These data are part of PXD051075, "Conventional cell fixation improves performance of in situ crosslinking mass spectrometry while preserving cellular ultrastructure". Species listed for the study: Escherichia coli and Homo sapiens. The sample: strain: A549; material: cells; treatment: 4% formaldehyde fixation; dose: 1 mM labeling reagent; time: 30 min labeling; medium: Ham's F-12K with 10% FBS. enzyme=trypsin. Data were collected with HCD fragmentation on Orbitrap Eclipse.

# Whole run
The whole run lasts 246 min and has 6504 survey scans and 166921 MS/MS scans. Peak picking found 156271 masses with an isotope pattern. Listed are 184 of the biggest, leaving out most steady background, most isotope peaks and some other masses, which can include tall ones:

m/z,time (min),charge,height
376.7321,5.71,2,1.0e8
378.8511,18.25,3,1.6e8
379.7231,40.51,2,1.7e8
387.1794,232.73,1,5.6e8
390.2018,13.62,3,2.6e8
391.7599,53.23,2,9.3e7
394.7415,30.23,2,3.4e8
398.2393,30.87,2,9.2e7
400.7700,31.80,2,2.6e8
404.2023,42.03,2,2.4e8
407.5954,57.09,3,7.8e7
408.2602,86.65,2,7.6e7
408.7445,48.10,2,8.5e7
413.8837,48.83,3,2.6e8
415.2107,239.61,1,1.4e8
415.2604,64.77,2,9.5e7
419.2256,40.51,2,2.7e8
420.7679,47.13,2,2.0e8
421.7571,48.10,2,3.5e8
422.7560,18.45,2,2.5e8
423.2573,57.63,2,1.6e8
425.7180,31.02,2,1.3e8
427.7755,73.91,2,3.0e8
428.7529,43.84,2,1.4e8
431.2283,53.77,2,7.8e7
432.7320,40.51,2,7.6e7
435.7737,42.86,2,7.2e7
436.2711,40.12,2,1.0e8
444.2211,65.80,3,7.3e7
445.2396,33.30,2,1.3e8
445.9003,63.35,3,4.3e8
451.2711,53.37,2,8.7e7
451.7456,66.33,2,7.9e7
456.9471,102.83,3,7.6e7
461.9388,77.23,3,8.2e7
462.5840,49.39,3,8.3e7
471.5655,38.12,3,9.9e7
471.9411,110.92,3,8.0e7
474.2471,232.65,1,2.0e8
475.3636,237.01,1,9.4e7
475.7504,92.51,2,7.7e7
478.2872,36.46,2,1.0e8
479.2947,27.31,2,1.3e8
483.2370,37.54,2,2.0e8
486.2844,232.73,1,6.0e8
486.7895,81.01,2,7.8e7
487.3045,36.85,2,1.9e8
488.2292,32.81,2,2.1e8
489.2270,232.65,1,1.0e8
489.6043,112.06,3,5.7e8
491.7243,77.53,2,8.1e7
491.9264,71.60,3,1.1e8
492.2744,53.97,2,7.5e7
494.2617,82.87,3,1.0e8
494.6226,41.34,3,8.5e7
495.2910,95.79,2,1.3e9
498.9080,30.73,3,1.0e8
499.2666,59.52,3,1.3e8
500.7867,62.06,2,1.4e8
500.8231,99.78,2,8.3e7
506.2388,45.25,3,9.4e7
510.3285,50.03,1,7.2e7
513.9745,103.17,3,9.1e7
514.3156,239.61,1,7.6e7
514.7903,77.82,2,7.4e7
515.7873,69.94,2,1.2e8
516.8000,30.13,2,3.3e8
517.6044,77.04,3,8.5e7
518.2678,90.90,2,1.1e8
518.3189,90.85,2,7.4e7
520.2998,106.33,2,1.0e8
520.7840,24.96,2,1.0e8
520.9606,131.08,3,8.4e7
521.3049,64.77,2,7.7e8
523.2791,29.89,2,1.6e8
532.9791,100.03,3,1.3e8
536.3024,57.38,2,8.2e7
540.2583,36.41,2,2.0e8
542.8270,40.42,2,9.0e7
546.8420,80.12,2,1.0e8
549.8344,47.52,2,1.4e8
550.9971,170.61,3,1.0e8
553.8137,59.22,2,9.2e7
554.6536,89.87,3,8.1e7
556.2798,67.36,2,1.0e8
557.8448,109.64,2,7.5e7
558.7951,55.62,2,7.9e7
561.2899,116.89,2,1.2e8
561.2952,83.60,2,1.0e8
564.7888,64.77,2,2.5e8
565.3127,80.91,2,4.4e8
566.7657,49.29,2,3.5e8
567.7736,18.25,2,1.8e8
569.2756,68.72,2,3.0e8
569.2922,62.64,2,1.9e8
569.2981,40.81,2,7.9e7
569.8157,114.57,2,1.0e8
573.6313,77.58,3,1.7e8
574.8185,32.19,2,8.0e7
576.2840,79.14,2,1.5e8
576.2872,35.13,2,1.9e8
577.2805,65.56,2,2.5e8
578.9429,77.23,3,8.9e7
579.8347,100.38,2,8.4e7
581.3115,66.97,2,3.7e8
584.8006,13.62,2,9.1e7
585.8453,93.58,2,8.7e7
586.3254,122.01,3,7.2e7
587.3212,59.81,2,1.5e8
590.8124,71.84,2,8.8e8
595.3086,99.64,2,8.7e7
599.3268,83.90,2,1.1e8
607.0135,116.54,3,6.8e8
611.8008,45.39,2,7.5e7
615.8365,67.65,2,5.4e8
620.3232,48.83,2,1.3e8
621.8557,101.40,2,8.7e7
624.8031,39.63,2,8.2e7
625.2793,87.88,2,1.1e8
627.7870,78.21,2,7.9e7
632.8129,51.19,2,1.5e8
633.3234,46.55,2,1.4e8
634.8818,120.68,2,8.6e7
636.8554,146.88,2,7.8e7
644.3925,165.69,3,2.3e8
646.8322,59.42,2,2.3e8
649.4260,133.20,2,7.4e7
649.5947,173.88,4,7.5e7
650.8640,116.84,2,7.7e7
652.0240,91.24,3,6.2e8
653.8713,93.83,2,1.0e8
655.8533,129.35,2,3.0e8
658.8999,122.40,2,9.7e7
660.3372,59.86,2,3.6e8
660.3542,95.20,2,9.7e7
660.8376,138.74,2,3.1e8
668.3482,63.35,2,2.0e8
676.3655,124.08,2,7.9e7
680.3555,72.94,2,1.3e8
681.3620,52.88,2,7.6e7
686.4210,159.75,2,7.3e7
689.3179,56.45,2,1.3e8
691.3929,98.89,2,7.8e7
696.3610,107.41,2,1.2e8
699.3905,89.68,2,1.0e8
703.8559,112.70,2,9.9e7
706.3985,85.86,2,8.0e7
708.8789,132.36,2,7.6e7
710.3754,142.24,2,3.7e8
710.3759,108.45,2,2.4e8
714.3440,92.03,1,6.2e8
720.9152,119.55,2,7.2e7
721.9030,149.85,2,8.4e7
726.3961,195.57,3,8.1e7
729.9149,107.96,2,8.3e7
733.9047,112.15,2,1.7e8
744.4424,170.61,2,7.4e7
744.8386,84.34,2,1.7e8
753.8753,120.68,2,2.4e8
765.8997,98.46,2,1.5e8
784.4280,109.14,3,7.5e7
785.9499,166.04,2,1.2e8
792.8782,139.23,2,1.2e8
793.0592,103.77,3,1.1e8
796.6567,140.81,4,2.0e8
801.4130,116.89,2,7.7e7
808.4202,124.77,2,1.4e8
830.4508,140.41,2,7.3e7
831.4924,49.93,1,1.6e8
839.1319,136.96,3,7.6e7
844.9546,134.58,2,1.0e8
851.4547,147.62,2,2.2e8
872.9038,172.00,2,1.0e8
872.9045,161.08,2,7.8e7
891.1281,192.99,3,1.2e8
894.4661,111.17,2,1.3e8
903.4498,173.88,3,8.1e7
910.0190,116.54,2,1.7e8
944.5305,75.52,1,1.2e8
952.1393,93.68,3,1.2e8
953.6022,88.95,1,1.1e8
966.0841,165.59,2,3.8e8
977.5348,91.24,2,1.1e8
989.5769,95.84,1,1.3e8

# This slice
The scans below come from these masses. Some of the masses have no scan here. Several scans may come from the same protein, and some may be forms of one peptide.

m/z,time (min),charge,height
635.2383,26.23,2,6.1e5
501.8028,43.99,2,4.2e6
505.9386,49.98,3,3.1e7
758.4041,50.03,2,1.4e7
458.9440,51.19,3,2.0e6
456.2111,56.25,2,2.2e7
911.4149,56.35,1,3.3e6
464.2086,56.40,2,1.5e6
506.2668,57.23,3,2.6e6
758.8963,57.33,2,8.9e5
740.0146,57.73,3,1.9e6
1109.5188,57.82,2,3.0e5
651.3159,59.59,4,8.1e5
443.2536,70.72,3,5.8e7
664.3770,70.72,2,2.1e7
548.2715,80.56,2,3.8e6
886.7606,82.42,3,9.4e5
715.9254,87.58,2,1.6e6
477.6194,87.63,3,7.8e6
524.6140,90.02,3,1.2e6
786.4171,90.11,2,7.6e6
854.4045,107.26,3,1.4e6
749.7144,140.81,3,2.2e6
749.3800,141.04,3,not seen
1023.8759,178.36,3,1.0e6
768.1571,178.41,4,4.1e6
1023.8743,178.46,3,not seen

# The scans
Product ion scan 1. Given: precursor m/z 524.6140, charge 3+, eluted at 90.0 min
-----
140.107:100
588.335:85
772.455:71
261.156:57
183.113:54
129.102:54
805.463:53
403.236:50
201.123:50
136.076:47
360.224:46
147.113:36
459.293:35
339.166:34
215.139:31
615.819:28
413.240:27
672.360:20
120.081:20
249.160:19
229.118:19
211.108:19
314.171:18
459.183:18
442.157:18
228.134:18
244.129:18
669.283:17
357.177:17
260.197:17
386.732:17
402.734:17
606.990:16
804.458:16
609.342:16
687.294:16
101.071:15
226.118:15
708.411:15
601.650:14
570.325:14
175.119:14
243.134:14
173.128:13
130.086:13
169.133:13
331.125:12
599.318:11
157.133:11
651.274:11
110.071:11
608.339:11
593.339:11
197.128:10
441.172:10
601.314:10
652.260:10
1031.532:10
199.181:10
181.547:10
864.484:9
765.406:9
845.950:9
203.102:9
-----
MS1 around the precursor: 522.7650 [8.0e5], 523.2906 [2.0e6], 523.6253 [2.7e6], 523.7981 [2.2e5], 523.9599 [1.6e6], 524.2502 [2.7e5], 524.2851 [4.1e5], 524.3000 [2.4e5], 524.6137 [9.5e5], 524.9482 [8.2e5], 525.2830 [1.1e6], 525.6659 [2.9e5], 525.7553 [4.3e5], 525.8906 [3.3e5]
Putative peptide: EVQTNDLK(+56.03)EVVNK
Assignment confidence: 90%
Interpreted peaks:
mz,ion
101.071,immonium Q
129.102,y1-H2O
130.086,y1-NH3
147.113,y1
201.123,a2
211.108,b2-H2O
229.118,b2
244.129,y2-NH3
261.156,y2
331.125,internal TND
339.166,b3-H2O
357.177,b3
360.224,y3
386.732,y6^2
413.240,internal DLK(+56.03)
459.183,internal QTND
459.293,y4
570.325,y5-H2O
588.335,y5
669.283,b6-H2O
672.360,y11^2
687.294,b6
772.455,y6

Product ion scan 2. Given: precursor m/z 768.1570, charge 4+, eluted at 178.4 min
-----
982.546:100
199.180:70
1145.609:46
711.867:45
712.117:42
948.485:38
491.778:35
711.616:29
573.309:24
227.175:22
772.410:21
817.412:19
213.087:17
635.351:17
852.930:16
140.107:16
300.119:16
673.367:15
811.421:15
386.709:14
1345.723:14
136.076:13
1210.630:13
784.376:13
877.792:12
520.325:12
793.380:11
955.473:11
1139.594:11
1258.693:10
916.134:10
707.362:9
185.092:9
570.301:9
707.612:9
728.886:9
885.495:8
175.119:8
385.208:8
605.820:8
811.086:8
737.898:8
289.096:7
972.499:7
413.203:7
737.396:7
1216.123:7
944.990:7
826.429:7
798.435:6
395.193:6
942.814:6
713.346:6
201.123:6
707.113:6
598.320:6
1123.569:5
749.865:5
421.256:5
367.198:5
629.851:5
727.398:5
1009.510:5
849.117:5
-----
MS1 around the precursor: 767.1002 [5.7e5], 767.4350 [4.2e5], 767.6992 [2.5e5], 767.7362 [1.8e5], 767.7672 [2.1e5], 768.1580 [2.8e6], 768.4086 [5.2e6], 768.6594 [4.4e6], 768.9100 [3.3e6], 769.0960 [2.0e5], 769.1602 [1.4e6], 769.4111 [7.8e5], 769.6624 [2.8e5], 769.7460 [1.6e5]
Putative peptide: LIPDSIGKDIEK(+56.03)AC(+57.02)QSIYPLHDVFVR
Assignment confidence: 90%
Interpreted peaks:
mz,ion
136.076,immonium Y
175.119,y1
185.092,internal PD-CO
199.180,a2
201.123,internal SI
213.087,internal PD
227.175,b2
289.096,internal C(+57.02)Q
300.119,internal PDS
367.198,internal EK(+56.03)A-H2O
385.208,internal EK(+56.03)A
386.709,y6^2
413.203,internal IPDS
421.256,y3
491.778,y8^2
520.325,y4
573.309,y9^2
598.320,internal PDSIGK
629.851,y10^2
635.351,y5
673.367,y11^2
711.616,y24^4
711.867,y24^4 iso1
712.117,y24^4 iso2
728.886,y12-NH3^2
737.396,y12^2
737.898,y12^2 iso1
772.410,y6
811.086,y20^3
811.421,y20^3 iso1
817.412,y13^2
852.930,y14^2
877.792,y22^3
885.495,y7
916.134,y23^3
944.990,y15^2
948.485,y24^3
982.546,y8
1009.510,y16^2
1123.569,y18^2
1145.609,y9
1216.123,y20^2
1258.693,y10
1345.723,y11

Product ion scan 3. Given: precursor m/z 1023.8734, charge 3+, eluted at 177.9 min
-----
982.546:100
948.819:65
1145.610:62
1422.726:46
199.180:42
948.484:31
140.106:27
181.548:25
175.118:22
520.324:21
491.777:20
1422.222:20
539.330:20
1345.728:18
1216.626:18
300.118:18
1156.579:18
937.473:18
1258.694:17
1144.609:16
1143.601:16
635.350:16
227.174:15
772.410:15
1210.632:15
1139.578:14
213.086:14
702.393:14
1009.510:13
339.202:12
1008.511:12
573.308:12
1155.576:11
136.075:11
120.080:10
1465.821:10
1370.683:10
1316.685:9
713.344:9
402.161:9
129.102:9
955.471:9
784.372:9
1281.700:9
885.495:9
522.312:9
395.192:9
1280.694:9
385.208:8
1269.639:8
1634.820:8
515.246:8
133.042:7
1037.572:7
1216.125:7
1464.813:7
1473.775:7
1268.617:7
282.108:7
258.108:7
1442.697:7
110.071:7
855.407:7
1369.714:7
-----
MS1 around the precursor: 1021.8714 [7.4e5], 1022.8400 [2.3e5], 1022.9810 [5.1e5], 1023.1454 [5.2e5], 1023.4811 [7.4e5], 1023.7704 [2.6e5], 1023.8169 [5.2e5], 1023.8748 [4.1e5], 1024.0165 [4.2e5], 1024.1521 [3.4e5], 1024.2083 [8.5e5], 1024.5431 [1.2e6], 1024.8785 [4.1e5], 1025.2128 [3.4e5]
Same neutral mass as scan 2, at another charge and at about the same time. Shared peaks include scan 2's y8^2, y9, y9^2, y10, y11, y16^2, y20^2 and y24^3.
Putative peptide: LIPDSIGKDIEK(+56.03)AC(+57.02)QSIYPLHDVFVR
Assignment confidence: 80%
Alternatives: LIPDSIGK(+56.03)DIEKAC(+57.02)QSIYPLHDVFVR (prob. 10%)
Same sequence; the site is what is uncertain.
Interpreted peaks under the best match:
mz,ion
110.071,immonium H
120.080,immonium F
133.042,immonium C(cam)
136.075,immonium Y
175.118,y1
199.180,a2
213.086,internal PD
227.174,b2
282.108,internal PDS-H2O
300.118,internal PDS
385.208,internal EK(+56.03)A
491.777,y8^2
520.324,y4
573.308,y9^2
635.350,y5
772.410,y6
885.495,y7
948.484,y24^3
948.819,y24^3 iso1
982.546,y8
1009.510,y16^2
1145.610,y9
1216.125,y20^2
1216.626,y20^2 iso1
1258.694,y10
1345.728,y11
1422.222,y24^2
1422.726,y24^2 iso1
1473.775,y12

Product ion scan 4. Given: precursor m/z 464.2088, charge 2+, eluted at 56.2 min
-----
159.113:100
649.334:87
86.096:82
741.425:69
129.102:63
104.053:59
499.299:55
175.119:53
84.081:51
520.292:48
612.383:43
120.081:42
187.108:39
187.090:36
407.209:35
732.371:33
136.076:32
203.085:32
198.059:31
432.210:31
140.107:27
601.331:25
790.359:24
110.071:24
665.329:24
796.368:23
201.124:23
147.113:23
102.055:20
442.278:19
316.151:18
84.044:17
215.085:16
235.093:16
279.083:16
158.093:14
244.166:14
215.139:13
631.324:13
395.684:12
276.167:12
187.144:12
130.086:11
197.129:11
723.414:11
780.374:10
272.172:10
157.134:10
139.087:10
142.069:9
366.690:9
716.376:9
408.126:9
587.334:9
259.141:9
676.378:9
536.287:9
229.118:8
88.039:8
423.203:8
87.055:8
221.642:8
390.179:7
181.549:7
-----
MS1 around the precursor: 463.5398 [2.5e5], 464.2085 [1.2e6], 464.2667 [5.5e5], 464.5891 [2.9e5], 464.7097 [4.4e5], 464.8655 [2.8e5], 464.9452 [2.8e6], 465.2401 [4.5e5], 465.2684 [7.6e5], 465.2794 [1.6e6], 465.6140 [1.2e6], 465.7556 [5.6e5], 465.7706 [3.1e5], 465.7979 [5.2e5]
Putative peptide: MM(+15.99)EIMTR
Assignment confidence: 60%
Alternatives: M(+15.99)MEIMTR (prob. 35%)
Same sequence; the site is what is uncertain.
Interpreted peaks under the best match:
mz,ion
84.044,immonium E-H2O
86.096,immonium L/I
102.055,immonium E
104.053,immonium M
158.093,y1-NH3
175.119,y1
215.085,b2-CH4SO
259.141,y2-NH3
276.167,y2
279.083,b2
390.179,y3-NH3
407.209,y3
408.126,b3
432.210,p-CH4SO^2
520.292,y4
631.324,y5-H2O
649.334,y5
732.371,y6-CH4SO
796.368,y6
Probably mixed in: SVELGPGLR [z=2] - b2 187.108, b3 316.151, y4 442.278, y5 499.299, y6 612.383, y7 741.425

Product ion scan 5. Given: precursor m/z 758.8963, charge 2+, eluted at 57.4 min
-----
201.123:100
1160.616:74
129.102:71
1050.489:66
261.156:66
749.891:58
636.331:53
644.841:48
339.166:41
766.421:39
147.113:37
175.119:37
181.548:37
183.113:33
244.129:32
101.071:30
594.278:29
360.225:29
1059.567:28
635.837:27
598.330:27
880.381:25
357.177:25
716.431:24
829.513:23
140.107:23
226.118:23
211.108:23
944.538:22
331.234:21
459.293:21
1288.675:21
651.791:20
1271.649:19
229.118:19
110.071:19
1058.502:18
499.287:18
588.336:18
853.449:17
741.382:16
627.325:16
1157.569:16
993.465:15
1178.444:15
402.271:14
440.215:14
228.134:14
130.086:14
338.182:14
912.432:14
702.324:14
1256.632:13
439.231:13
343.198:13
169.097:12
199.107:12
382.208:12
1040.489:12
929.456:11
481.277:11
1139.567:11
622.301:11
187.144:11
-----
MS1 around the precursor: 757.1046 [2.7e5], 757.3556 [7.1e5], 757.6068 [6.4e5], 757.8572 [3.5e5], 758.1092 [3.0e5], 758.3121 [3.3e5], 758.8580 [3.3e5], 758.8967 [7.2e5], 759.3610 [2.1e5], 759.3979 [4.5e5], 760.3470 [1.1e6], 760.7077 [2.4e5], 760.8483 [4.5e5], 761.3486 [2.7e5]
Compared with scan 1, the neutral mass is about 55.04 Da lighter. The peaks in common include that scan's b2, b3, y1, y2, y3, y4 and y5. Shifted by that mass, divided by the ion's charge: scan 1's y11^2 to 644.841.
Putative peptide: EVQTN(+0.98)DLKEVVNK
Assignment confidence: 99%
Interpreted peaks:
mz,ion
101.071,immonium Q
129.102,y1-H2O
130.086,y1-NH3
147.113,y1
201.123,a2
211.108,b2-H2O
228.134,internal VQ
229.118,b2
244.129,y2-NH3
261.156,y2
339.166,b3-H2O
343.198,y3-NH3
357.177,b3
360.225,y3
440.215,b4-H2O
459.293,y4
588.336,y5
635.837,y11-H2O^2
636.331,y11-NH3^2
644.841,y11^2
716.431,y6
749.891,p-H2O^2
829.513,y7
912.432,b8-NH3
929.456,b8
944.538,y8
1040.489,b9-H2O
1058.502,b9
1059.567,y9
1139.567,b10-H2O
1157.569,b10
1160.616,y10
1256.632,b11
1271.649,y11-NH3
1288.675,y11

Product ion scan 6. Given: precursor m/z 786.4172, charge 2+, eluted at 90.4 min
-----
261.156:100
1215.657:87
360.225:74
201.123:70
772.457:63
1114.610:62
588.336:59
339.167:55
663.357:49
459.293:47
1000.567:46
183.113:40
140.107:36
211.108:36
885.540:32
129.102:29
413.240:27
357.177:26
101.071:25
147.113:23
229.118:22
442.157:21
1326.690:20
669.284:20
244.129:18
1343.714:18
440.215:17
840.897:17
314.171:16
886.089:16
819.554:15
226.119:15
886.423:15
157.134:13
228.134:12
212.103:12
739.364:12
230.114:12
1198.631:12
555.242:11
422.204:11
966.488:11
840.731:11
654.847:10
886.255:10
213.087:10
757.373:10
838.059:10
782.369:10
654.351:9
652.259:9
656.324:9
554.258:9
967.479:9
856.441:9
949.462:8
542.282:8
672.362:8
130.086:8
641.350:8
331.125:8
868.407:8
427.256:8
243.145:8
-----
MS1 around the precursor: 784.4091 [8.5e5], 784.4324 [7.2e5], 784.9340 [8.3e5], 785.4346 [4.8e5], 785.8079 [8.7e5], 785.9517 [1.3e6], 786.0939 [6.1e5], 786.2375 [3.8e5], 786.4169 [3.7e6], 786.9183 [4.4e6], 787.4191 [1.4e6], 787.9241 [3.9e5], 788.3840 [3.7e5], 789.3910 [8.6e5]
The same neutral mass as scan 1, at another charge and at about the same time. Shared peaks include scan 1's b3, y1, y2, y3, y4, y5, y6 and y11^2.
Putative peptide: EVQTNDLK(+56.03)EVVNK
Assignment confidence: 90%
Interpreted peaks:
mz,ion
101.071,immonium Q
129.102,y1-H2O
130.086,y1-NH3
147.113,y1
201.123,a2
211.108,b2-H2O
212.103,internal QT-H2O
228.134,internal VQ
229.118,b2
230.114,internal QT
243.145,y2-H2O
244.129,y2-NH3
261.156,y2
314.171,internal K(+56.03)E
331.125,internal TND
339.167,b3-H2O
357.177,b3
360.225,y3
413.240,internal DLK(+56.03)
427.256,internal LK(+56.03)E
440.215,b4-H2O
459.293,y4
542.282,internal DLK(+56.03)E
554.258,b5-H2O
555.242,b5-NH3
588.336,y5
663.357,y11-H2O^2
669.284,b6-H2O
672.362,y11^2
772.457,y6
782.369,b7-H2O
885.540,y7
966.488,b8-H2O
967.479,b8-NH3
1000.567,y8
1114.610,y9
1198.631,y10-NH3
1215.657,y10
1326.690,y11-NH3
1343.714,y11

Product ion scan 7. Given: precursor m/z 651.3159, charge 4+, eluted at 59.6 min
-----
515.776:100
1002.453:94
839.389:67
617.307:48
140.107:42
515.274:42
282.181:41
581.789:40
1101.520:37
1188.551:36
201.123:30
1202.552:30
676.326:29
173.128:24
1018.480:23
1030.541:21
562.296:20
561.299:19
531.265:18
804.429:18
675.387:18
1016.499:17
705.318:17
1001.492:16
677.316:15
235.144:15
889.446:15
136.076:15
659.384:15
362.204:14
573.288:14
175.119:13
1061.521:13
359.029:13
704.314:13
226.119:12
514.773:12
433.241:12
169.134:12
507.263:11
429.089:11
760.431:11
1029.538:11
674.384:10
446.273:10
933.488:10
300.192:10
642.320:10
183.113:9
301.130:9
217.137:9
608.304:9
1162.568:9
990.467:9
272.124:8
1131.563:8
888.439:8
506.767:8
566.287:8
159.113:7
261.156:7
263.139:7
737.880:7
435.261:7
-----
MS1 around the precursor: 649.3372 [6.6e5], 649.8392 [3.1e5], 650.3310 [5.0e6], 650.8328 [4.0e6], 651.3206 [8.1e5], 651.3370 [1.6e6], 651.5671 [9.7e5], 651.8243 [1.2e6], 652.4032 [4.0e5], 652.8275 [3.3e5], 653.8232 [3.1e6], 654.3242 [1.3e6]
Putative peptide: LMELHGEGSSSGK(+56.03)ATGDETGAKVER
Assignment confidence: 35%
Interpreted peaks:
mz,ion
175.119,y1
217.137,a2
531.265,y10^2
581.789,y11^2
608.304,y12-H2O^2
617.307,y12^2
659.384,y6
676.326,b13-H2O^2
737.880,y14^2
760.431,y7
1061.521,y10
1162.568,y11

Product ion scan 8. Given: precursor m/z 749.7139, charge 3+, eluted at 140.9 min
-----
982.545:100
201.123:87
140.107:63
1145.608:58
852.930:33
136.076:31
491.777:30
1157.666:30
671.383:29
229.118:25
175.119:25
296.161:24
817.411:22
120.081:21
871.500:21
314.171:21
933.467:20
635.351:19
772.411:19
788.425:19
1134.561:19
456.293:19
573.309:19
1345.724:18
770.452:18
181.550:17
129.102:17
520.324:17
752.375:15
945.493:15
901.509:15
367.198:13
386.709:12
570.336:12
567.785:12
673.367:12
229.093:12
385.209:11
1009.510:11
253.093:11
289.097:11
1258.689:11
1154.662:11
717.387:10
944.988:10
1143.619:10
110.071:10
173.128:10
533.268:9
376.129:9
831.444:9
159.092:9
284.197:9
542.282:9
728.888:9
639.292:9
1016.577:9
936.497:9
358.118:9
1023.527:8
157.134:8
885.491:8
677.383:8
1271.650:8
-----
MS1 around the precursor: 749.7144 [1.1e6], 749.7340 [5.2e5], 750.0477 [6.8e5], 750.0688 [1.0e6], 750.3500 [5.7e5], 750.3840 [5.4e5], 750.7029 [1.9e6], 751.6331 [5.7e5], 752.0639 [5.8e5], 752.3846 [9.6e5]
Putative peptide: DIEK(+56.03)AC(+57.02)QSIYPLHDVFVR selected as M+1
Assignment confidence: 90%
Interpreted peaks:
mz,ion
110.071,immonium H
120.081,immonium F
136.076,immonium Y
175.119,y1
201.123,a2
229.118,b2
253.093,internal HD
289.097,internal C(+57.02)Q
296.161,internal EK(+56.03)-H2O
314.171,internal EK(+56.03)
358.118,internal C(+57.02)QS-H2O
367.198,internal EK(+56.03)A-H2O
376.129,internal C(+57.02)QS
385.209,internal EK(+56.03)A
386.709,y6^2
491.777,y8^2
520.324,y4
542.282,b4
573.309,y9^2
635.351,y5
673.367,y11^2
728.888,y12-NH3^2
772.411,y6
817.411,y13^2
852.930,y14^2
885.491,y7
944.988,y15^2
945.493,y15^2 iso1
982.545,y8
1009.510,y16^2
1145.608,y9
1258.689,y10
1345.724,y11

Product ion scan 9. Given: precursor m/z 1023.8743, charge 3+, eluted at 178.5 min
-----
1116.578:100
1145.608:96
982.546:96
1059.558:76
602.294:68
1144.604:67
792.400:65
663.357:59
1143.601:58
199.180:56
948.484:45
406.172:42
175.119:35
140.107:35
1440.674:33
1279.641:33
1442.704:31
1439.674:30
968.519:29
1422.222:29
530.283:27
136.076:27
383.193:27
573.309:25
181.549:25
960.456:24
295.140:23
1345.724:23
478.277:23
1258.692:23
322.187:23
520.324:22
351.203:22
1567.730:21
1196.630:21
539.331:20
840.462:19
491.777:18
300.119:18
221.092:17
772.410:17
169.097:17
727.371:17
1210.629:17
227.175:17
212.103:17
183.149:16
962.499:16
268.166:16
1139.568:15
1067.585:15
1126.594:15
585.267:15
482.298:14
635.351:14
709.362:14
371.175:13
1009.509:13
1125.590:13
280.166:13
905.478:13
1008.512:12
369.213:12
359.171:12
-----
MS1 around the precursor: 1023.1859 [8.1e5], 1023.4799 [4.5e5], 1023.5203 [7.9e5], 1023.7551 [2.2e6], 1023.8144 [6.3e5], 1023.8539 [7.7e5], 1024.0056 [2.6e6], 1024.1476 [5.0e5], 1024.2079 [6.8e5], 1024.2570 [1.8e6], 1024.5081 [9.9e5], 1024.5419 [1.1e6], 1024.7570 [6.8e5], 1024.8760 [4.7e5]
Putative peptide: LIPDSIGKDIEK(+56.03)AC(+57.02)QSIYPLHDVFVR
Assignment confidence: 35%
Interpreted peaks:
mz,ion
136.076,immonium Y
175.119,y1
199.180,a2
227.175,b2
300.119,internal PDS
491.777,y8^2
520.324,y4
573.309,y9^2
635.351,y5
709.362,internal PLHDVF
772.410,y6
948.484,y24^3
982.546,y8
1009.509,y16^2
1145.608,y9
1258.692,y10
1345.724,y11
1422.222,y24^2

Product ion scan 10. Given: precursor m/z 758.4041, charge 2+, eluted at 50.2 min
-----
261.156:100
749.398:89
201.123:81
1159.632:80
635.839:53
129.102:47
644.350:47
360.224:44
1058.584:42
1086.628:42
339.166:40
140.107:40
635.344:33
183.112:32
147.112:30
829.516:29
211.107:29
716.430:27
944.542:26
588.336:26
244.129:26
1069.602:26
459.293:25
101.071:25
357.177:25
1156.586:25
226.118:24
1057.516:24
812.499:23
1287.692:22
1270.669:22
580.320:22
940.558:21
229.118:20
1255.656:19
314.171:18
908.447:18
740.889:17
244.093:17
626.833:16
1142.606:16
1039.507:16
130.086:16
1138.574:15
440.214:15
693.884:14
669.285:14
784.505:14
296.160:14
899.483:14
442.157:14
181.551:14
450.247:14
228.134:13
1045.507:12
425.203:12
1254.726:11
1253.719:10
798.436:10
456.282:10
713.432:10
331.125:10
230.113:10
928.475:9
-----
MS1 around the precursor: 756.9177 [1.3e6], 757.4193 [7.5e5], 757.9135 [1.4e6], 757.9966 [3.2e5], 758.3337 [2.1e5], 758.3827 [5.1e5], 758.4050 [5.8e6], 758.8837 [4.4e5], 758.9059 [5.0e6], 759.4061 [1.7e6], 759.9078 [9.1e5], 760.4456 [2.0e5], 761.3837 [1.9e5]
Compared with scan 5, this peptide measures about 0.98 Da lighter. Recurring here: that scan's y1, y2, y3, y4, y5, y6, y7 and y8. Shifted by that mass: scan 5's b8 to 928.475, b9 to 1057.516, b10 to 1156.586, b11 to 1255.656, y9 to 1058.584.
Putative peptide: EVQTNDLKEVVNK
Assignment confidence: 99%
Interpreted peaks:
mz,ion
101.071,immonium Q
129.102,y1-H2O
130.086,y1-NH3
147.112,y1
201.123,a2
211.107,b2-H2O
228.134,internal VQ
229.118,b2
230.113,internal QT
244.129,y2-NH3
261.156,y2
331.125,internal TND
339.166,b3-H2O
357.177,b3
360.224,y3
440.214,b4-H2O
456.282,internal KEVV
459.293,y4
580.320,y10^2
588.336,y5
635.344,y11-H2O^2
635.839,y11-NH3^2
644.350,y11^2
669.285,b6-H2O
693.884,y12^2
716.430,y6
749.398,p-H2O^2
829.516,y7
928.475,b8
944.542,y8
1039.507,b9-H2O
1057.516,b9
1058.584,y9
1138.574,b10-H2O
1142.606,y10-NH3
1156.586,b10
1159.632,y10
1255.656,b11
1270.669,y11-NH3
1287.692,y11

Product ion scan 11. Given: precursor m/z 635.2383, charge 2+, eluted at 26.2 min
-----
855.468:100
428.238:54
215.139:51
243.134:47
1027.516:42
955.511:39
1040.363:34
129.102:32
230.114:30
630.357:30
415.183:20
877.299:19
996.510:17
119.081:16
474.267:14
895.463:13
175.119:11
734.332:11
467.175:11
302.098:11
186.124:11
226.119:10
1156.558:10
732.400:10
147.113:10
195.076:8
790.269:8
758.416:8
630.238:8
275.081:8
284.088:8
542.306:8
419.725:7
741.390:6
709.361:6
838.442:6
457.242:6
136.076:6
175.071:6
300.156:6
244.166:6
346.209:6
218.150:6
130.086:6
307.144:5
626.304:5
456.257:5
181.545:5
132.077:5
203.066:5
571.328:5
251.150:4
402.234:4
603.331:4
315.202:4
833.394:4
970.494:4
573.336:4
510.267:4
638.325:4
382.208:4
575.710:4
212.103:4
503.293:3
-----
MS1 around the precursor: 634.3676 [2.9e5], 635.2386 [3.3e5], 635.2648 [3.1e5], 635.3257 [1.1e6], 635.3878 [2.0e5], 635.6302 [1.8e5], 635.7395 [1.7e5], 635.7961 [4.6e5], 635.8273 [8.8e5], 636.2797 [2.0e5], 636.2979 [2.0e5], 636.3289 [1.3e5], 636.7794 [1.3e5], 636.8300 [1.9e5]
Putative peptide: TQYSC(+57.02)YC(+57.02)C(+57.02)K
Assignment confidence: 99%
Interpreted peaks:
mz,ion
129.102,y1-H2O
130.086,y1-NH3
136.076,immonium Y
147.113,y1
212.103,b2-H2O
230.114,b2
307.144,y2
467.175,y3
575.710,y8-H2O^2
630.238,y4
790.269,y5
877.299,y6
1040.363,y7
Probably mixed in: NC(+57.02)TYTQVQTR [z=2] - y1 175.119, b2 275.081, y4 503.293, y6 732.400, y7 895.463, y8 996.510

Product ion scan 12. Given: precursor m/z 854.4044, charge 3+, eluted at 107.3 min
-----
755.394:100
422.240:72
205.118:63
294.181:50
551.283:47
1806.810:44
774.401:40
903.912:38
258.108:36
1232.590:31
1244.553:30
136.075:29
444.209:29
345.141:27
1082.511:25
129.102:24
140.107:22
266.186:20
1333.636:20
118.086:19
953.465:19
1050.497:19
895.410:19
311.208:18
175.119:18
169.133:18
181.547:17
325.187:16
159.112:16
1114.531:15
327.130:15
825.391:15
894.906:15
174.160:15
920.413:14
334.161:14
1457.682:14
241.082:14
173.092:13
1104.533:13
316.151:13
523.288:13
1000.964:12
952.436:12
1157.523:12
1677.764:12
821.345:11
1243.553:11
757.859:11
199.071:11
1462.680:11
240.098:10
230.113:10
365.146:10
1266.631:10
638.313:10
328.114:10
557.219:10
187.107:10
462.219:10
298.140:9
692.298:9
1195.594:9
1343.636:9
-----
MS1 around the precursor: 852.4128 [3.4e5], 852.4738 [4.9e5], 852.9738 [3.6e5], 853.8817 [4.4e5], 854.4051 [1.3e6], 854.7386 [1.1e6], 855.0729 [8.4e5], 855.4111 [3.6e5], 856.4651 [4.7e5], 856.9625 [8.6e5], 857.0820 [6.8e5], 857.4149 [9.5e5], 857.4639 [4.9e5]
Putative peptide: no peptide assigned

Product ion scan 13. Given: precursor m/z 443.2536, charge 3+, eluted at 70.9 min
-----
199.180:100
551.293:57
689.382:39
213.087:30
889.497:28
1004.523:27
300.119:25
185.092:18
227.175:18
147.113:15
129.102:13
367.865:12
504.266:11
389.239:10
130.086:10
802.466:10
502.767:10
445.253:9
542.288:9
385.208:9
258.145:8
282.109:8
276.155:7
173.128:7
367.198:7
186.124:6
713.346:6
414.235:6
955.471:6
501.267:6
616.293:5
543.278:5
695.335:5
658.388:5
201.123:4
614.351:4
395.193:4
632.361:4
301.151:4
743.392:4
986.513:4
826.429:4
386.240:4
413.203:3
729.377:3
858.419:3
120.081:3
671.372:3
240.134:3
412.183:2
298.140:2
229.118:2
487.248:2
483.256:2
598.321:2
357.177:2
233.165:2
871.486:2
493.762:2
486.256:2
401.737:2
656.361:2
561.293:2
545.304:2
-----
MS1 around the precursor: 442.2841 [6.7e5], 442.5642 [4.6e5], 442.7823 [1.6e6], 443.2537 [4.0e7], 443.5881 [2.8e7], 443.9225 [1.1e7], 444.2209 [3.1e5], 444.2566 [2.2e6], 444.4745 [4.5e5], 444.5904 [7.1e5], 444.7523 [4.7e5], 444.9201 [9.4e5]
Putative peptide: LIPDSIGKDIEK
Assignment confidence: 99%
Interpreted peaks:
mz,ion
129.102,y1-H2O
130.086,y1-NH3
147.113,y1
173.128,internal SI-CO
185.092,internal PD-CO
186.124,internal GK
199.180,a2
201.123,internal SI
213.087,internal PD
227.175,b2
229.118,internal DI
258.145,y2-H2O
276.155,y2
282.109,internal PDS-H2O
300.119,internal PDS
301.151,internal GKD
367.865,y10^3
386.240,internal SIGK
389.239,y3
401.737,y7^2
413.203,internal IPDS
414.235,internal IGKD
445.253,y8^2
486.256,y4-H2O
493.762,y9-H2O^2
502.767,y9^2
504.266,y4
542.288,y10-H2O^2
551.293,y10^2
598.321,internal PDSIGK
614.351,y5-H2O
632.361,y5
671.372,y6-H2O
689.382,y6
802.466,y7
871.486,y8-H2O
889.497,y8
986.513,y9-H2O
1004.523,y9

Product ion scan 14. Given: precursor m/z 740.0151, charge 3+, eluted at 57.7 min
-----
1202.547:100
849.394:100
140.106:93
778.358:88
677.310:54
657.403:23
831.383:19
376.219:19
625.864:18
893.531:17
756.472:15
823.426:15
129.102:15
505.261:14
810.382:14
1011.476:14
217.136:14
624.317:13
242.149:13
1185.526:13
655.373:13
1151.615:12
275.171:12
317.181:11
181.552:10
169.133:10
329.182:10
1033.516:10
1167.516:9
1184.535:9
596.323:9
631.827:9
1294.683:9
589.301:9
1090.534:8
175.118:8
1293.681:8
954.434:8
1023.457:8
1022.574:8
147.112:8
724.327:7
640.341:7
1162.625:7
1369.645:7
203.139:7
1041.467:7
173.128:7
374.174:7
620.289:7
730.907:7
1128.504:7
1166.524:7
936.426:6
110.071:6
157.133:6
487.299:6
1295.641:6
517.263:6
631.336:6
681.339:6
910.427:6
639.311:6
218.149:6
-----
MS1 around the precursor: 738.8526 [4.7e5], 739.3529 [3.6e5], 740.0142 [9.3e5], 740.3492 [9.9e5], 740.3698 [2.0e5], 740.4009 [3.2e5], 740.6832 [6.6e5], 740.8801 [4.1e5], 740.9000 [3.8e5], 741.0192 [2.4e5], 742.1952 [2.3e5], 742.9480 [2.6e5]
Putative peptide: LMELHGEGSSSGK(+56.03)ATGDETGAK
Assignment confidence: 90%
Interpreted peaks:
mz,ion
110.071,immonium H
129.102,y1-H2O
147.112,y1
217.136,a2
218.149,y2
242.149,internal GK(+56.03)
275.171,y3
329.182,internal SGK(+56.03)
374.174,b3
376.219,y4
505.261,y5
517.263,y10^2
596.323,a5
620.289,y6
624.317,b5
677.310,y7
681.339,b6
778.358,y8
810.382,b7
831.383,y9-H2O
849.394,y9
936.426,b9-H2O
954.434,b9
1023.457,b10-H2O
1033.516,y10
1041.467,b10
1090.534,y11
1128.504,b11
1167.516,b12-H2O
1185.526,b12
1369.645,b13

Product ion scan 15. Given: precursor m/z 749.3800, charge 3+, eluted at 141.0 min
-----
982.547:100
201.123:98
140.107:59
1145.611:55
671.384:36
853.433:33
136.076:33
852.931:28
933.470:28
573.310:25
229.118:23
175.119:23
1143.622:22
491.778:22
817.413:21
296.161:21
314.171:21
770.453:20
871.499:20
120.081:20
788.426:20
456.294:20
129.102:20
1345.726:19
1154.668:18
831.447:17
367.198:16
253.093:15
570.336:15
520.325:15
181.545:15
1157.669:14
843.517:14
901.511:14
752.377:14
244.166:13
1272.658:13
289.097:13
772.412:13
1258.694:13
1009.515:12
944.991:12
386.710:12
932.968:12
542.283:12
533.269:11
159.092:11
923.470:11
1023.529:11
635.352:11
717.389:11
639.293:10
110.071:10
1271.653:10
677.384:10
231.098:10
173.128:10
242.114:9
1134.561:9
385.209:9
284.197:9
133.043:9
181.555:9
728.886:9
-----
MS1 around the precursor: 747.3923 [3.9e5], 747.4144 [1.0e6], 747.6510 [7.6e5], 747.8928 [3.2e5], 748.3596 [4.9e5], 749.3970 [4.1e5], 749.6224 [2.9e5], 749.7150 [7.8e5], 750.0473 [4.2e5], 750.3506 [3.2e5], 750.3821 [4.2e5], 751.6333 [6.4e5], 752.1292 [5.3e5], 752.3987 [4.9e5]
Compared with scan 2, the neutral mass is about 823.48 Da lighter. The peaks in common include scan 2's y9, y9^2, y10, y11, y13^2, y14^2, y15^2 and y16^2.
Putative peptide: DIEK(+56.03)AC(+57.02)QSIYPLHDVFVR
Assignment confidence: 90%
Interpreted peaks:
mz,ion
110.071,immonium H
120.081,immonium F
133.043,immonium C(cam)
136.076,immonium Y
175.119,y1
201.123,a2
229.118,b2
253.093,internal HD
289.097,internal C(+57.02)Q
296.161,internal EK(+56.03)-H2O
314.171,internal EK(+56.03)
367.198,internal EK(+56.03)A-H2O
385.209,internal EK(+56.03)A
386.710,y6^2
491.778,y8^2
520.325,y4
542.283,b4
573.310,y9^2
635.352,y5
728.886,y12-NH3^2
772.412,y6
817.413,y13^2
852.931,y14^2
853.433,y14^2 iso1
944.991,y15^2
982.547,y8
1009.515,y16^2
1145.611,y9
1258.694,y10
1345.726,y11

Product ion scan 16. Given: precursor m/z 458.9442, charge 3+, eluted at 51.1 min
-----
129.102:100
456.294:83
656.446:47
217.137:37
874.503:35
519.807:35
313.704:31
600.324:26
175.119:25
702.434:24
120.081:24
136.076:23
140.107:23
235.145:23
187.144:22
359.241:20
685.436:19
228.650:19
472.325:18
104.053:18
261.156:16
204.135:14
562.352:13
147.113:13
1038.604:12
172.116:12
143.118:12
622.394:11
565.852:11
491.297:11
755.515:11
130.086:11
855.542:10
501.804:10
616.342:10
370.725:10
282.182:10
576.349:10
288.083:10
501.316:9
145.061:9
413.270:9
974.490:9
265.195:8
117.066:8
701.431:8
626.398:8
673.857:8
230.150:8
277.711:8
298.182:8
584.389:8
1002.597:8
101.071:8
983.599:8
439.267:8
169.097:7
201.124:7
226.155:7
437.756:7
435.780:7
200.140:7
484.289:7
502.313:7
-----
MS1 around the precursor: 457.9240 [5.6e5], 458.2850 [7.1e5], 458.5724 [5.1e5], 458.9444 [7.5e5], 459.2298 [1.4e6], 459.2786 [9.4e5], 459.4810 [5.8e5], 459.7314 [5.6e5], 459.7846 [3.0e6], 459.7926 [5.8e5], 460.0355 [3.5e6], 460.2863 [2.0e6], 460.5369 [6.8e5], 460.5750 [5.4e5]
Putative peptide: MLKKPK(+56.03)FELGK
Assignment confidence: 65%
Interpreted peaks:
mz,ion
104.053,immonium M
120.081,immonium F
129.102,y1-H2O
130.086,y1-NH3
147.113,y1
204.135,y2
217.137,a2
437.756,y7^2
501.804,y8^2
565.852,y9^2
622.394,y10^2
874.503,y7
1002.597,y8

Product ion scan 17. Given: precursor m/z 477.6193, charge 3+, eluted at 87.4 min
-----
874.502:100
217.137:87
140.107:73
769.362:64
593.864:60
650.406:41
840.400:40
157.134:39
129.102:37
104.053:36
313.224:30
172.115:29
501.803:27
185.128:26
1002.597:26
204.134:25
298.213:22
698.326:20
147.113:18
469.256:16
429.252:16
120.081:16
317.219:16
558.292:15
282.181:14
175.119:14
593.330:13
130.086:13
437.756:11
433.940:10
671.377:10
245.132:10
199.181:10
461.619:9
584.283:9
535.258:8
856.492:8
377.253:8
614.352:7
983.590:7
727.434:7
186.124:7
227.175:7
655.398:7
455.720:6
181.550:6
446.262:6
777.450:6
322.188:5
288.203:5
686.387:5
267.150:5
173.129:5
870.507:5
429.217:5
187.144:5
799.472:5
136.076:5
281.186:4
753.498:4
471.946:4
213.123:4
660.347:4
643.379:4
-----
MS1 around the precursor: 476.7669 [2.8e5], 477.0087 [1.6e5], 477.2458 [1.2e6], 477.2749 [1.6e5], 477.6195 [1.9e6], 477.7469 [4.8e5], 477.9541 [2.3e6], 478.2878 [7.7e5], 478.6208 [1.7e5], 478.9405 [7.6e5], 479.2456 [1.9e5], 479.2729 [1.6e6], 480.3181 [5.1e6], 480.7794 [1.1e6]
Putative peptide: MLK(+56.03)KPK(+56.03)FELGK
Assignment confidence: 90%
Interpreted peaks:
mz,ion
104.053,immonium M
120.081,immonium F
129.102,y1-H2O
130.086,y1-NH3
147.113,y1
186.124,y2-H2O
204.134,y2
217.137,a2
245.132,b2
282.181,internal PK(+56.03)
298.213,internal LK(+56.03)
313.224,internal K(+56.03)K
317.219,y3
429.252,b3
433.940,y10^3
437.756,y7^2
446.262,y4
471.946,p-NH3^3
501.803,y8^2
558.292,internal PK(+56.03)FE
593.330,y5
593.864,y9^2
650.406,y10^2
671.377,internal PK(+56.03)FEL
777.450,y6
856.492,y7-H2O
874.502,y7
1002.597,y8

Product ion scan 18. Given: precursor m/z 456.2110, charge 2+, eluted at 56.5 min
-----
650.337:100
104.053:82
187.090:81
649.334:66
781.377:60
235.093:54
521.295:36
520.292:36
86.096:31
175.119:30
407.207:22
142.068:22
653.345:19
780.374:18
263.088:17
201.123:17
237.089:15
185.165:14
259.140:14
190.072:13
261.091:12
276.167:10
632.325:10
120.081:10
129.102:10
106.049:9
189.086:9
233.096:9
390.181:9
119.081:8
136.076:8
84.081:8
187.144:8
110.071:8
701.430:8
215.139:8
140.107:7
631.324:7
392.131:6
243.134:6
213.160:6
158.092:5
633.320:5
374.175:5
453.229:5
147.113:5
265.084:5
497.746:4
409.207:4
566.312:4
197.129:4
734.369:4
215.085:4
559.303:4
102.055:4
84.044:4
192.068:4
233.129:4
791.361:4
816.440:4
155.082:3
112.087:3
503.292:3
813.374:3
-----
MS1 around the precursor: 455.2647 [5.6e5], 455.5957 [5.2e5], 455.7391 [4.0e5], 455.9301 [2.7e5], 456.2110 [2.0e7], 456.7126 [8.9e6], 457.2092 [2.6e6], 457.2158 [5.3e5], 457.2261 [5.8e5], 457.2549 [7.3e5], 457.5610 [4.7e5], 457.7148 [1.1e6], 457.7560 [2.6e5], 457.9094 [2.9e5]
Putative peptide: MMEIMTR
Assignment confidence: 99%
Interpreted peaks:
mz,ion
84.044,immonium E-H2O
86.096,immonium L/I
102.055,immonium E
104.053,immonium M
112.087,immonium R-NH3
158.092,y1-NH3
175.119,y1
215.085,internal MT-H2O
215.139,internal EI-CO
233.096,internal MT
235.093,a2
243.134,internal EI
259.140,y2-NH3
261.091,internal ME
263.088,b2
276.167,y2
374.175,internal MEI
390.181,y3-NH3
392.131,b3
407.207,y3
520.292,y4
631.324,y5-H2O
649.334,y5
780.374,y6

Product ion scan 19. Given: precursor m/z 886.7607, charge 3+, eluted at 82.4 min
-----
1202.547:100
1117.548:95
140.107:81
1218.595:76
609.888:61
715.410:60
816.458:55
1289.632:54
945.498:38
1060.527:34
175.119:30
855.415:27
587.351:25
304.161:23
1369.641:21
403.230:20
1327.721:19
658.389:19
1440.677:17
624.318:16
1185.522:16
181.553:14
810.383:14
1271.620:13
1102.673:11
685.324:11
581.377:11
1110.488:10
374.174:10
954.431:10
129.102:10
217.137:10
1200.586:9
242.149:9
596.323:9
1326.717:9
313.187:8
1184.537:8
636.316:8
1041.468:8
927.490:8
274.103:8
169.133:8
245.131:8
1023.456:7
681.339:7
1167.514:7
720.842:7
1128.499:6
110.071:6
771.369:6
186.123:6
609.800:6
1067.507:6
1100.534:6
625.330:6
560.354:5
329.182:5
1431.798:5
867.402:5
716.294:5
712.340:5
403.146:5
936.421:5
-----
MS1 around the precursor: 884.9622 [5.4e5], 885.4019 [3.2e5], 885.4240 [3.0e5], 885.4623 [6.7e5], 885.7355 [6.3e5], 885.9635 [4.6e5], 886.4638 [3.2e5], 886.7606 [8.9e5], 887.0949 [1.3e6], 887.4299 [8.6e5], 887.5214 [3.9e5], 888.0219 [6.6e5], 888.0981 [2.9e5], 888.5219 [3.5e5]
Against scan 14, the neutral mass is about 440.24 Da heavier. The peaks in common include that scan's b5, b6, b7, b9, b10, b11, b12 and b13. Shifted by that mass: that scan's y1 to 587.351 (y4 here), y2 to 658.389 (y5 here), y3 to 715.410 (y6 here), y4 to 816.458 (y7 here), y5 to 945.498 (y8 here).
Putative peptide: LMELHGEGSSSGK(+56.03)ATGDETGAK(+56.03)VER
Assignment confidence: 90%
Interpreted peaks:
mz,ion
110.071,immonium H
175.119,y1
217.137,a2
242.149,internal GK(+56.03)
245.131,b2
274.103,internal EGS
304.161,y2
313.187,internal GK(+56.03)A
329.182,internal SGK(+56.03)
374.174,b3
403.146,internal TGDE
403.230,y3
587.351,y4
596.323,a5
609.800,y11^2
624.318,b5
636.316,y12-H2O^2
658.389,y5
681.339,b6
685.324,b13^2
715.410,y6
720.842,b14^2
771.369,b15^2
810.383,b7
816.458,y7
867.402,b8
927.490,y8-H2O
936.421,b9-H2O
945.498,y8
954.431,b9
1023.456,b10-H2O
1041.468,b10
1060.527,y9
1110.488,b11-H2O
1117.548,y10
1128.499,b11
1167.514,b12-H2O
1185.522,b12
1200.586,y11-H2O
1218.595,y11
1271.620,y12-H2O
1289.632,y12
1369.641,b13
1440.677,b14

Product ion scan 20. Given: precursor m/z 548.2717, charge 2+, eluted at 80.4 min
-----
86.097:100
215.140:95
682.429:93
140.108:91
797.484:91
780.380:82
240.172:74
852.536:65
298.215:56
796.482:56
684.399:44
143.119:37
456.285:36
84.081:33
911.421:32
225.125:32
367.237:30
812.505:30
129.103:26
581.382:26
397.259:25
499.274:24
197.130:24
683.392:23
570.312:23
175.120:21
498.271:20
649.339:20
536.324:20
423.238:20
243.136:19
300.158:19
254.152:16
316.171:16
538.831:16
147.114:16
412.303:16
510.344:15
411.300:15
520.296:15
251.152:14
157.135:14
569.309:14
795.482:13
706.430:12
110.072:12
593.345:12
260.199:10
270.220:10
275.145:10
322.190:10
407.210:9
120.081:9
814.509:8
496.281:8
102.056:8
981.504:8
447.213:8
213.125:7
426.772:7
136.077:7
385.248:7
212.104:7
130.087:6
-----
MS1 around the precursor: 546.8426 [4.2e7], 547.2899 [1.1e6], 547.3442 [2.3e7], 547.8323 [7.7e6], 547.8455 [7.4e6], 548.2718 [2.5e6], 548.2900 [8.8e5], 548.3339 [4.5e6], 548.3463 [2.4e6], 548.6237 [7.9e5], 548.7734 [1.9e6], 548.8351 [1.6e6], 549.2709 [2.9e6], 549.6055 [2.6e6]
Against scan 18, this peptide measures about 184.12 Da heavier. The peaks in common include scan 18's y1, y3, y4, y5 and y6. Moved by the same mass: scan 18's b2 to 447.213 (b3 here).
Putative peptide: K(+56.03)MMEIMTR
Assignment confidence: 75%
Interpreted peaks:
mz,ion
86.097,immonium L/I
102.056,immonium E
157.135,a1
175.120,y1
316.171,b2
407.210,y3
447.213,b3
520.296,y4
649.339,y5
780.380,y6
911.421,y7

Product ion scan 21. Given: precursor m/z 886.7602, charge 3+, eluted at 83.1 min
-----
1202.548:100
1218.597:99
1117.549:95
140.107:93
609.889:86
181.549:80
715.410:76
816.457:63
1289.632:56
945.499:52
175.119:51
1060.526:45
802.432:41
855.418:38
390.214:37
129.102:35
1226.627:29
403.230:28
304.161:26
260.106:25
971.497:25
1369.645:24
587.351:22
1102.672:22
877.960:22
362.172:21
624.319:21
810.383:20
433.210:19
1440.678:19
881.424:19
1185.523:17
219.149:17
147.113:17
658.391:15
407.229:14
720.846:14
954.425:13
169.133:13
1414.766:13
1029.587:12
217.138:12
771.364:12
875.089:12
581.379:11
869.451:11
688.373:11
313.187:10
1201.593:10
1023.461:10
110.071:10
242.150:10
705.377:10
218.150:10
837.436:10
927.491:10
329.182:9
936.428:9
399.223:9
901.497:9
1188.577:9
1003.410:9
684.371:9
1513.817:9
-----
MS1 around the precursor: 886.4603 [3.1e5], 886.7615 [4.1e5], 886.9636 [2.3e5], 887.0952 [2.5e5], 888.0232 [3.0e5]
Same precursor as scan 19. Shared peaks include that scan's y5, y6, y7, y8, y9, y10, y11 and y12.
Putative peptide: LMELHGEGSSSGK(+56.03)ATGDETGAK(+56.03)VER
Assignment confidence: 90%
Interpreted peaks:
mz,ion
110.071,immonium H
175.119,y1
217.138,a2
242.150,internal GK(+56.03)
304.161,y2
313.187,internal GK(+56.03)A
329.182,internal SGK(+56.03)
403.230,y3
587.351,y4
624.319,b5
658.391,y5
715.410,y6
720.846,b14^2
771.364,b15^2
810.383,b7
816.457,y7
927.491,y8-H2O
936.428,b9-H2O
945.499,y8
1023.461,b10-H2O
1060.526,y9
1117.549,y10
1185.523,b12
1218.597,y11
1289.632,y12
1369.645,b13
1440.678,b14

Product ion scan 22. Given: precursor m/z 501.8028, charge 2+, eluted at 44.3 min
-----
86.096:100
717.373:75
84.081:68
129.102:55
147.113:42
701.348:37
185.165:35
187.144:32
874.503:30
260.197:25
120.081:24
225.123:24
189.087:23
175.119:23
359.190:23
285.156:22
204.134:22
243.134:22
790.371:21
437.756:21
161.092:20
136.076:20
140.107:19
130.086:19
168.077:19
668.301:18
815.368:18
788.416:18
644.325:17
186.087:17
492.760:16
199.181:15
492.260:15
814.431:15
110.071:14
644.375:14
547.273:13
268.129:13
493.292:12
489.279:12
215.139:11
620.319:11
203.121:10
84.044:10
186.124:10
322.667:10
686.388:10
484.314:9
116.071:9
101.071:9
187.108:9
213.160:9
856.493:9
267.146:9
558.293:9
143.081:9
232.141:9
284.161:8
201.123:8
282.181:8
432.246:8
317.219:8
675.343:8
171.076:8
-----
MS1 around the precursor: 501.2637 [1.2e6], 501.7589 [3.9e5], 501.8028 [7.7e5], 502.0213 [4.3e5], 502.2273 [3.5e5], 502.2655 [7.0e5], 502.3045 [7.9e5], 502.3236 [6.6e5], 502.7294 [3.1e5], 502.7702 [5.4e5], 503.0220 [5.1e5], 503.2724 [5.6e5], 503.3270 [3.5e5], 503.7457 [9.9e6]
Compared with scan 17, this peptide measures about 428.25 Da lighter. The peaks in common include that scan's y1, y2, y3, y7 and y7^2.
Putative peptide: KPK(+56.03)FELGK
Assignment confidence: 80%
Interpreted peaks:
mz,ion
84.044,immonium E-H2O
84.081,immonium K-NH3
86.096,immonium L/I
120.081,immonium F
129.102,y1-H2O
130.086,y1-NH3
147.113,y1
186.124,y2-H2O
187.108,y2-NH3
204.134,y2
317.219,y3
437.756,y7^2
493.292,p-NH3^2
558.293,internal PK(+56.03)FE
686.388,b5
856.493,b7
874.503,y7

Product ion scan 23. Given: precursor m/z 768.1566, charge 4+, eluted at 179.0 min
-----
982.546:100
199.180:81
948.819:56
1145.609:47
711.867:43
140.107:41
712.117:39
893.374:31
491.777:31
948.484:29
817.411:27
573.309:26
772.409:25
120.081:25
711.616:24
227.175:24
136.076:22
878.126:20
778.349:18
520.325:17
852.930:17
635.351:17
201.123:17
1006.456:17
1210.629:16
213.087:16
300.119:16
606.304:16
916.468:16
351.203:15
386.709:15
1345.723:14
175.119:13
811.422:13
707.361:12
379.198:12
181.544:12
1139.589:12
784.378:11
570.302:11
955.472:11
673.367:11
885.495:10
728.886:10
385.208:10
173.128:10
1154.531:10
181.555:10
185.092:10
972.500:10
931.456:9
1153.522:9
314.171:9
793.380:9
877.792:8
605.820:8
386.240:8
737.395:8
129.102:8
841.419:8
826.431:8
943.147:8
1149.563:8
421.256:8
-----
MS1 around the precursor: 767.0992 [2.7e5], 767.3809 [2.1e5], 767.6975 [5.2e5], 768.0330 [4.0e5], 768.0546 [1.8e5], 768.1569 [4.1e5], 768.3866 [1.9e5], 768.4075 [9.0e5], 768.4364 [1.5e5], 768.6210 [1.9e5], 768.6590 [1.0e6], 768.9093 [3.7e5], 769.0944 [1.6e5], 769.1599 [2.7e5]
Same precursor as scan 2. A modification may sit on another residue here, which would move the fragments between the two sites. The peaks in common include scan 2's y11, y11^2, y12^2, y13^2, y14^2, y22^3, y24^3 and y24^4.
Putative peptide: LIPDSIGK(+56.03)DIEKAC(+57.02)QSIYPLHDVFVR
Assignment confidence: 60%
Alternatives: LIPDSIGKDIEK(+56.03)AC(+57.02)QSIYPLHDVFVR (prob. 25%)
Same sequence; the site is what is uncertain.
Interpreted peaks under the best match:
mz,ion
120.081,immonium F
136.076,immonium Y
173.128,internal SI-CO
175.119,y1
185.092,internal PD-CO
199.180,a2
201.123,internal SI
213.087,internal PD
227.175,b2
300.119,internal PDS
386.709,y6^2
421.256,y3
491.777,y8^2
520.325,y4
573.309,y9^2
635.351,y5
673.367,y11^2
711.616,y24^4
711.867,y24^4 iso1
712.117,y24^4 iso2
728.886,y12-NH3^2
737.395,y12^2
772.409,y6
817.411,y13^2
852.930,y14^2
877.792,y22^3
878.126,y22^3 iso1
885.495,y7
948.484,y24^3
948.819,y24^3 iso1
972.500,y16-H2O^2
982.546,y8
1145.609,y9
1345.723,y11

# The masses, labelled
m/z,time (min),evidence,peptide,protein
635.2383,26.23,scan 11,TQYSC(+57.02)YC(+57.02)C(+57.02)K,TES
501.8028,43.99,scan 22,KPK(+56.03)FELGK (uncertain),"RPS3A, if the peptide is right"
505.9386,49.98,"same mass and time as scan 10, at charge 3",EVQTNDLKEVVNK,RPS3A
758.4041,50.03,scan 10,EVQTNDLKEVVNK,RPS3A
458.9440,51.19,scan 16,MLKKPK(+56.03)FELGK (uncertain),"RPS3A, if the peptide is right"
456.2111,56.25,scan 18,MMEIMTR,RPS3A
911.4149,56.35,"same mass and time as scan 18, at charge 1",MMEIMTR,RPS3A
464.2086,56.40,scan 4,MM(+15.99)EIMTR (site uncertain),RPS3A
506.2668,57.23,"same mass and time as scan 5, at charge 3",EVQTN(+0.98)DLKEVVNK,RPS3A
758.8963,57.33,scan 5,EVQTN(+0.98)DLKEVVNK,RPS3A
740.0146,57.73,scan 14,LMELHGEGSSSGK(+56.03)ATGDETGAK,RPS3A
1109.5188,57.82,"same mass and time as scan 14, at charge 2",LMELHGEGSSSGK(+56.03)ATGDETGAK,RPS3A
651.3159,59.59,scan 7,LMELHGEGSSSGK(+56.03)ATGDETGAKVER (only a guess),"RPS3A, if the peptide is right"
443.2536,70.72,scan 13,LIPDSIGKDIEK,RPS3A
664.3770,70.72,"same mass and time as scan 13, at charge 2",LIPDSIGKDIEK,RPS3A
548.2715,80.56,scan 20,K(+56.03)MMEIMTR (uncertain),"RPS3A, if the peptide is right"
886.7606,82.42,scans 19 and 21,LMELHGEGSSSGK(+56.03)ATGDETGAK(+56.03)VER,RPS3A
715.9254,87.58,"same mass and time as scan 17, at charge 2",MLK(+56.03)KPK(+56.03)FELGK,RPS3A
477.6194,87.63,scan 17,MLK(+56.03)KPK(+56.03)FELGK,RPS3A
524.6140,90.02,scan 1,EVQTNDLK(+56.03)EVVNK,RPS3A
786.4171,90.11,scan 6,EVQTNDLK(+56.03)EVVNK,RPS3A
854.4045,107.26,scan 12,no label,-
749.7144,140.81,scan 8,DIEK(+56.03)AC(+57.02)QSIYPLHDVFVR selected as M+1,RPS3A
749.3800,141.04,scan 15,DIEK(+56.03)AC(+57.02)QSIYPLHDVFVR,RPS3A
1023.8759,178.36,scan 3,LIPDSIGKDIEK(+56.03)AC(+57.02)QSIYPLHDVFVR (site uncertain),RPS3A
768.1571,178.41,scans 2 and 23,LIPDSIGKDIEK(+56.03)AC(+57.02)QSIYPLHDVFVR,RPS3A
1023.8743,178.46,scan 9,LIPDSIGKDIEK(+56.03)AC(+57.02)QSIYPLHDVFVR (only a guess),"RPS3A, if the peptide is right"

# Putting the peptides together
- Scans 1, 2, 3, 4, 5, 6, 8, 10, 13, 14, 15, 17, 18, 19, 21 and 23: 8 peptides of Small ribosomal subunit protein eS1 (RPS3A, P61247). These scans cover residues 168-213 and 217-252 of its 264 residues. Scans 7, 9, 16, 20 and 22 may belong here too.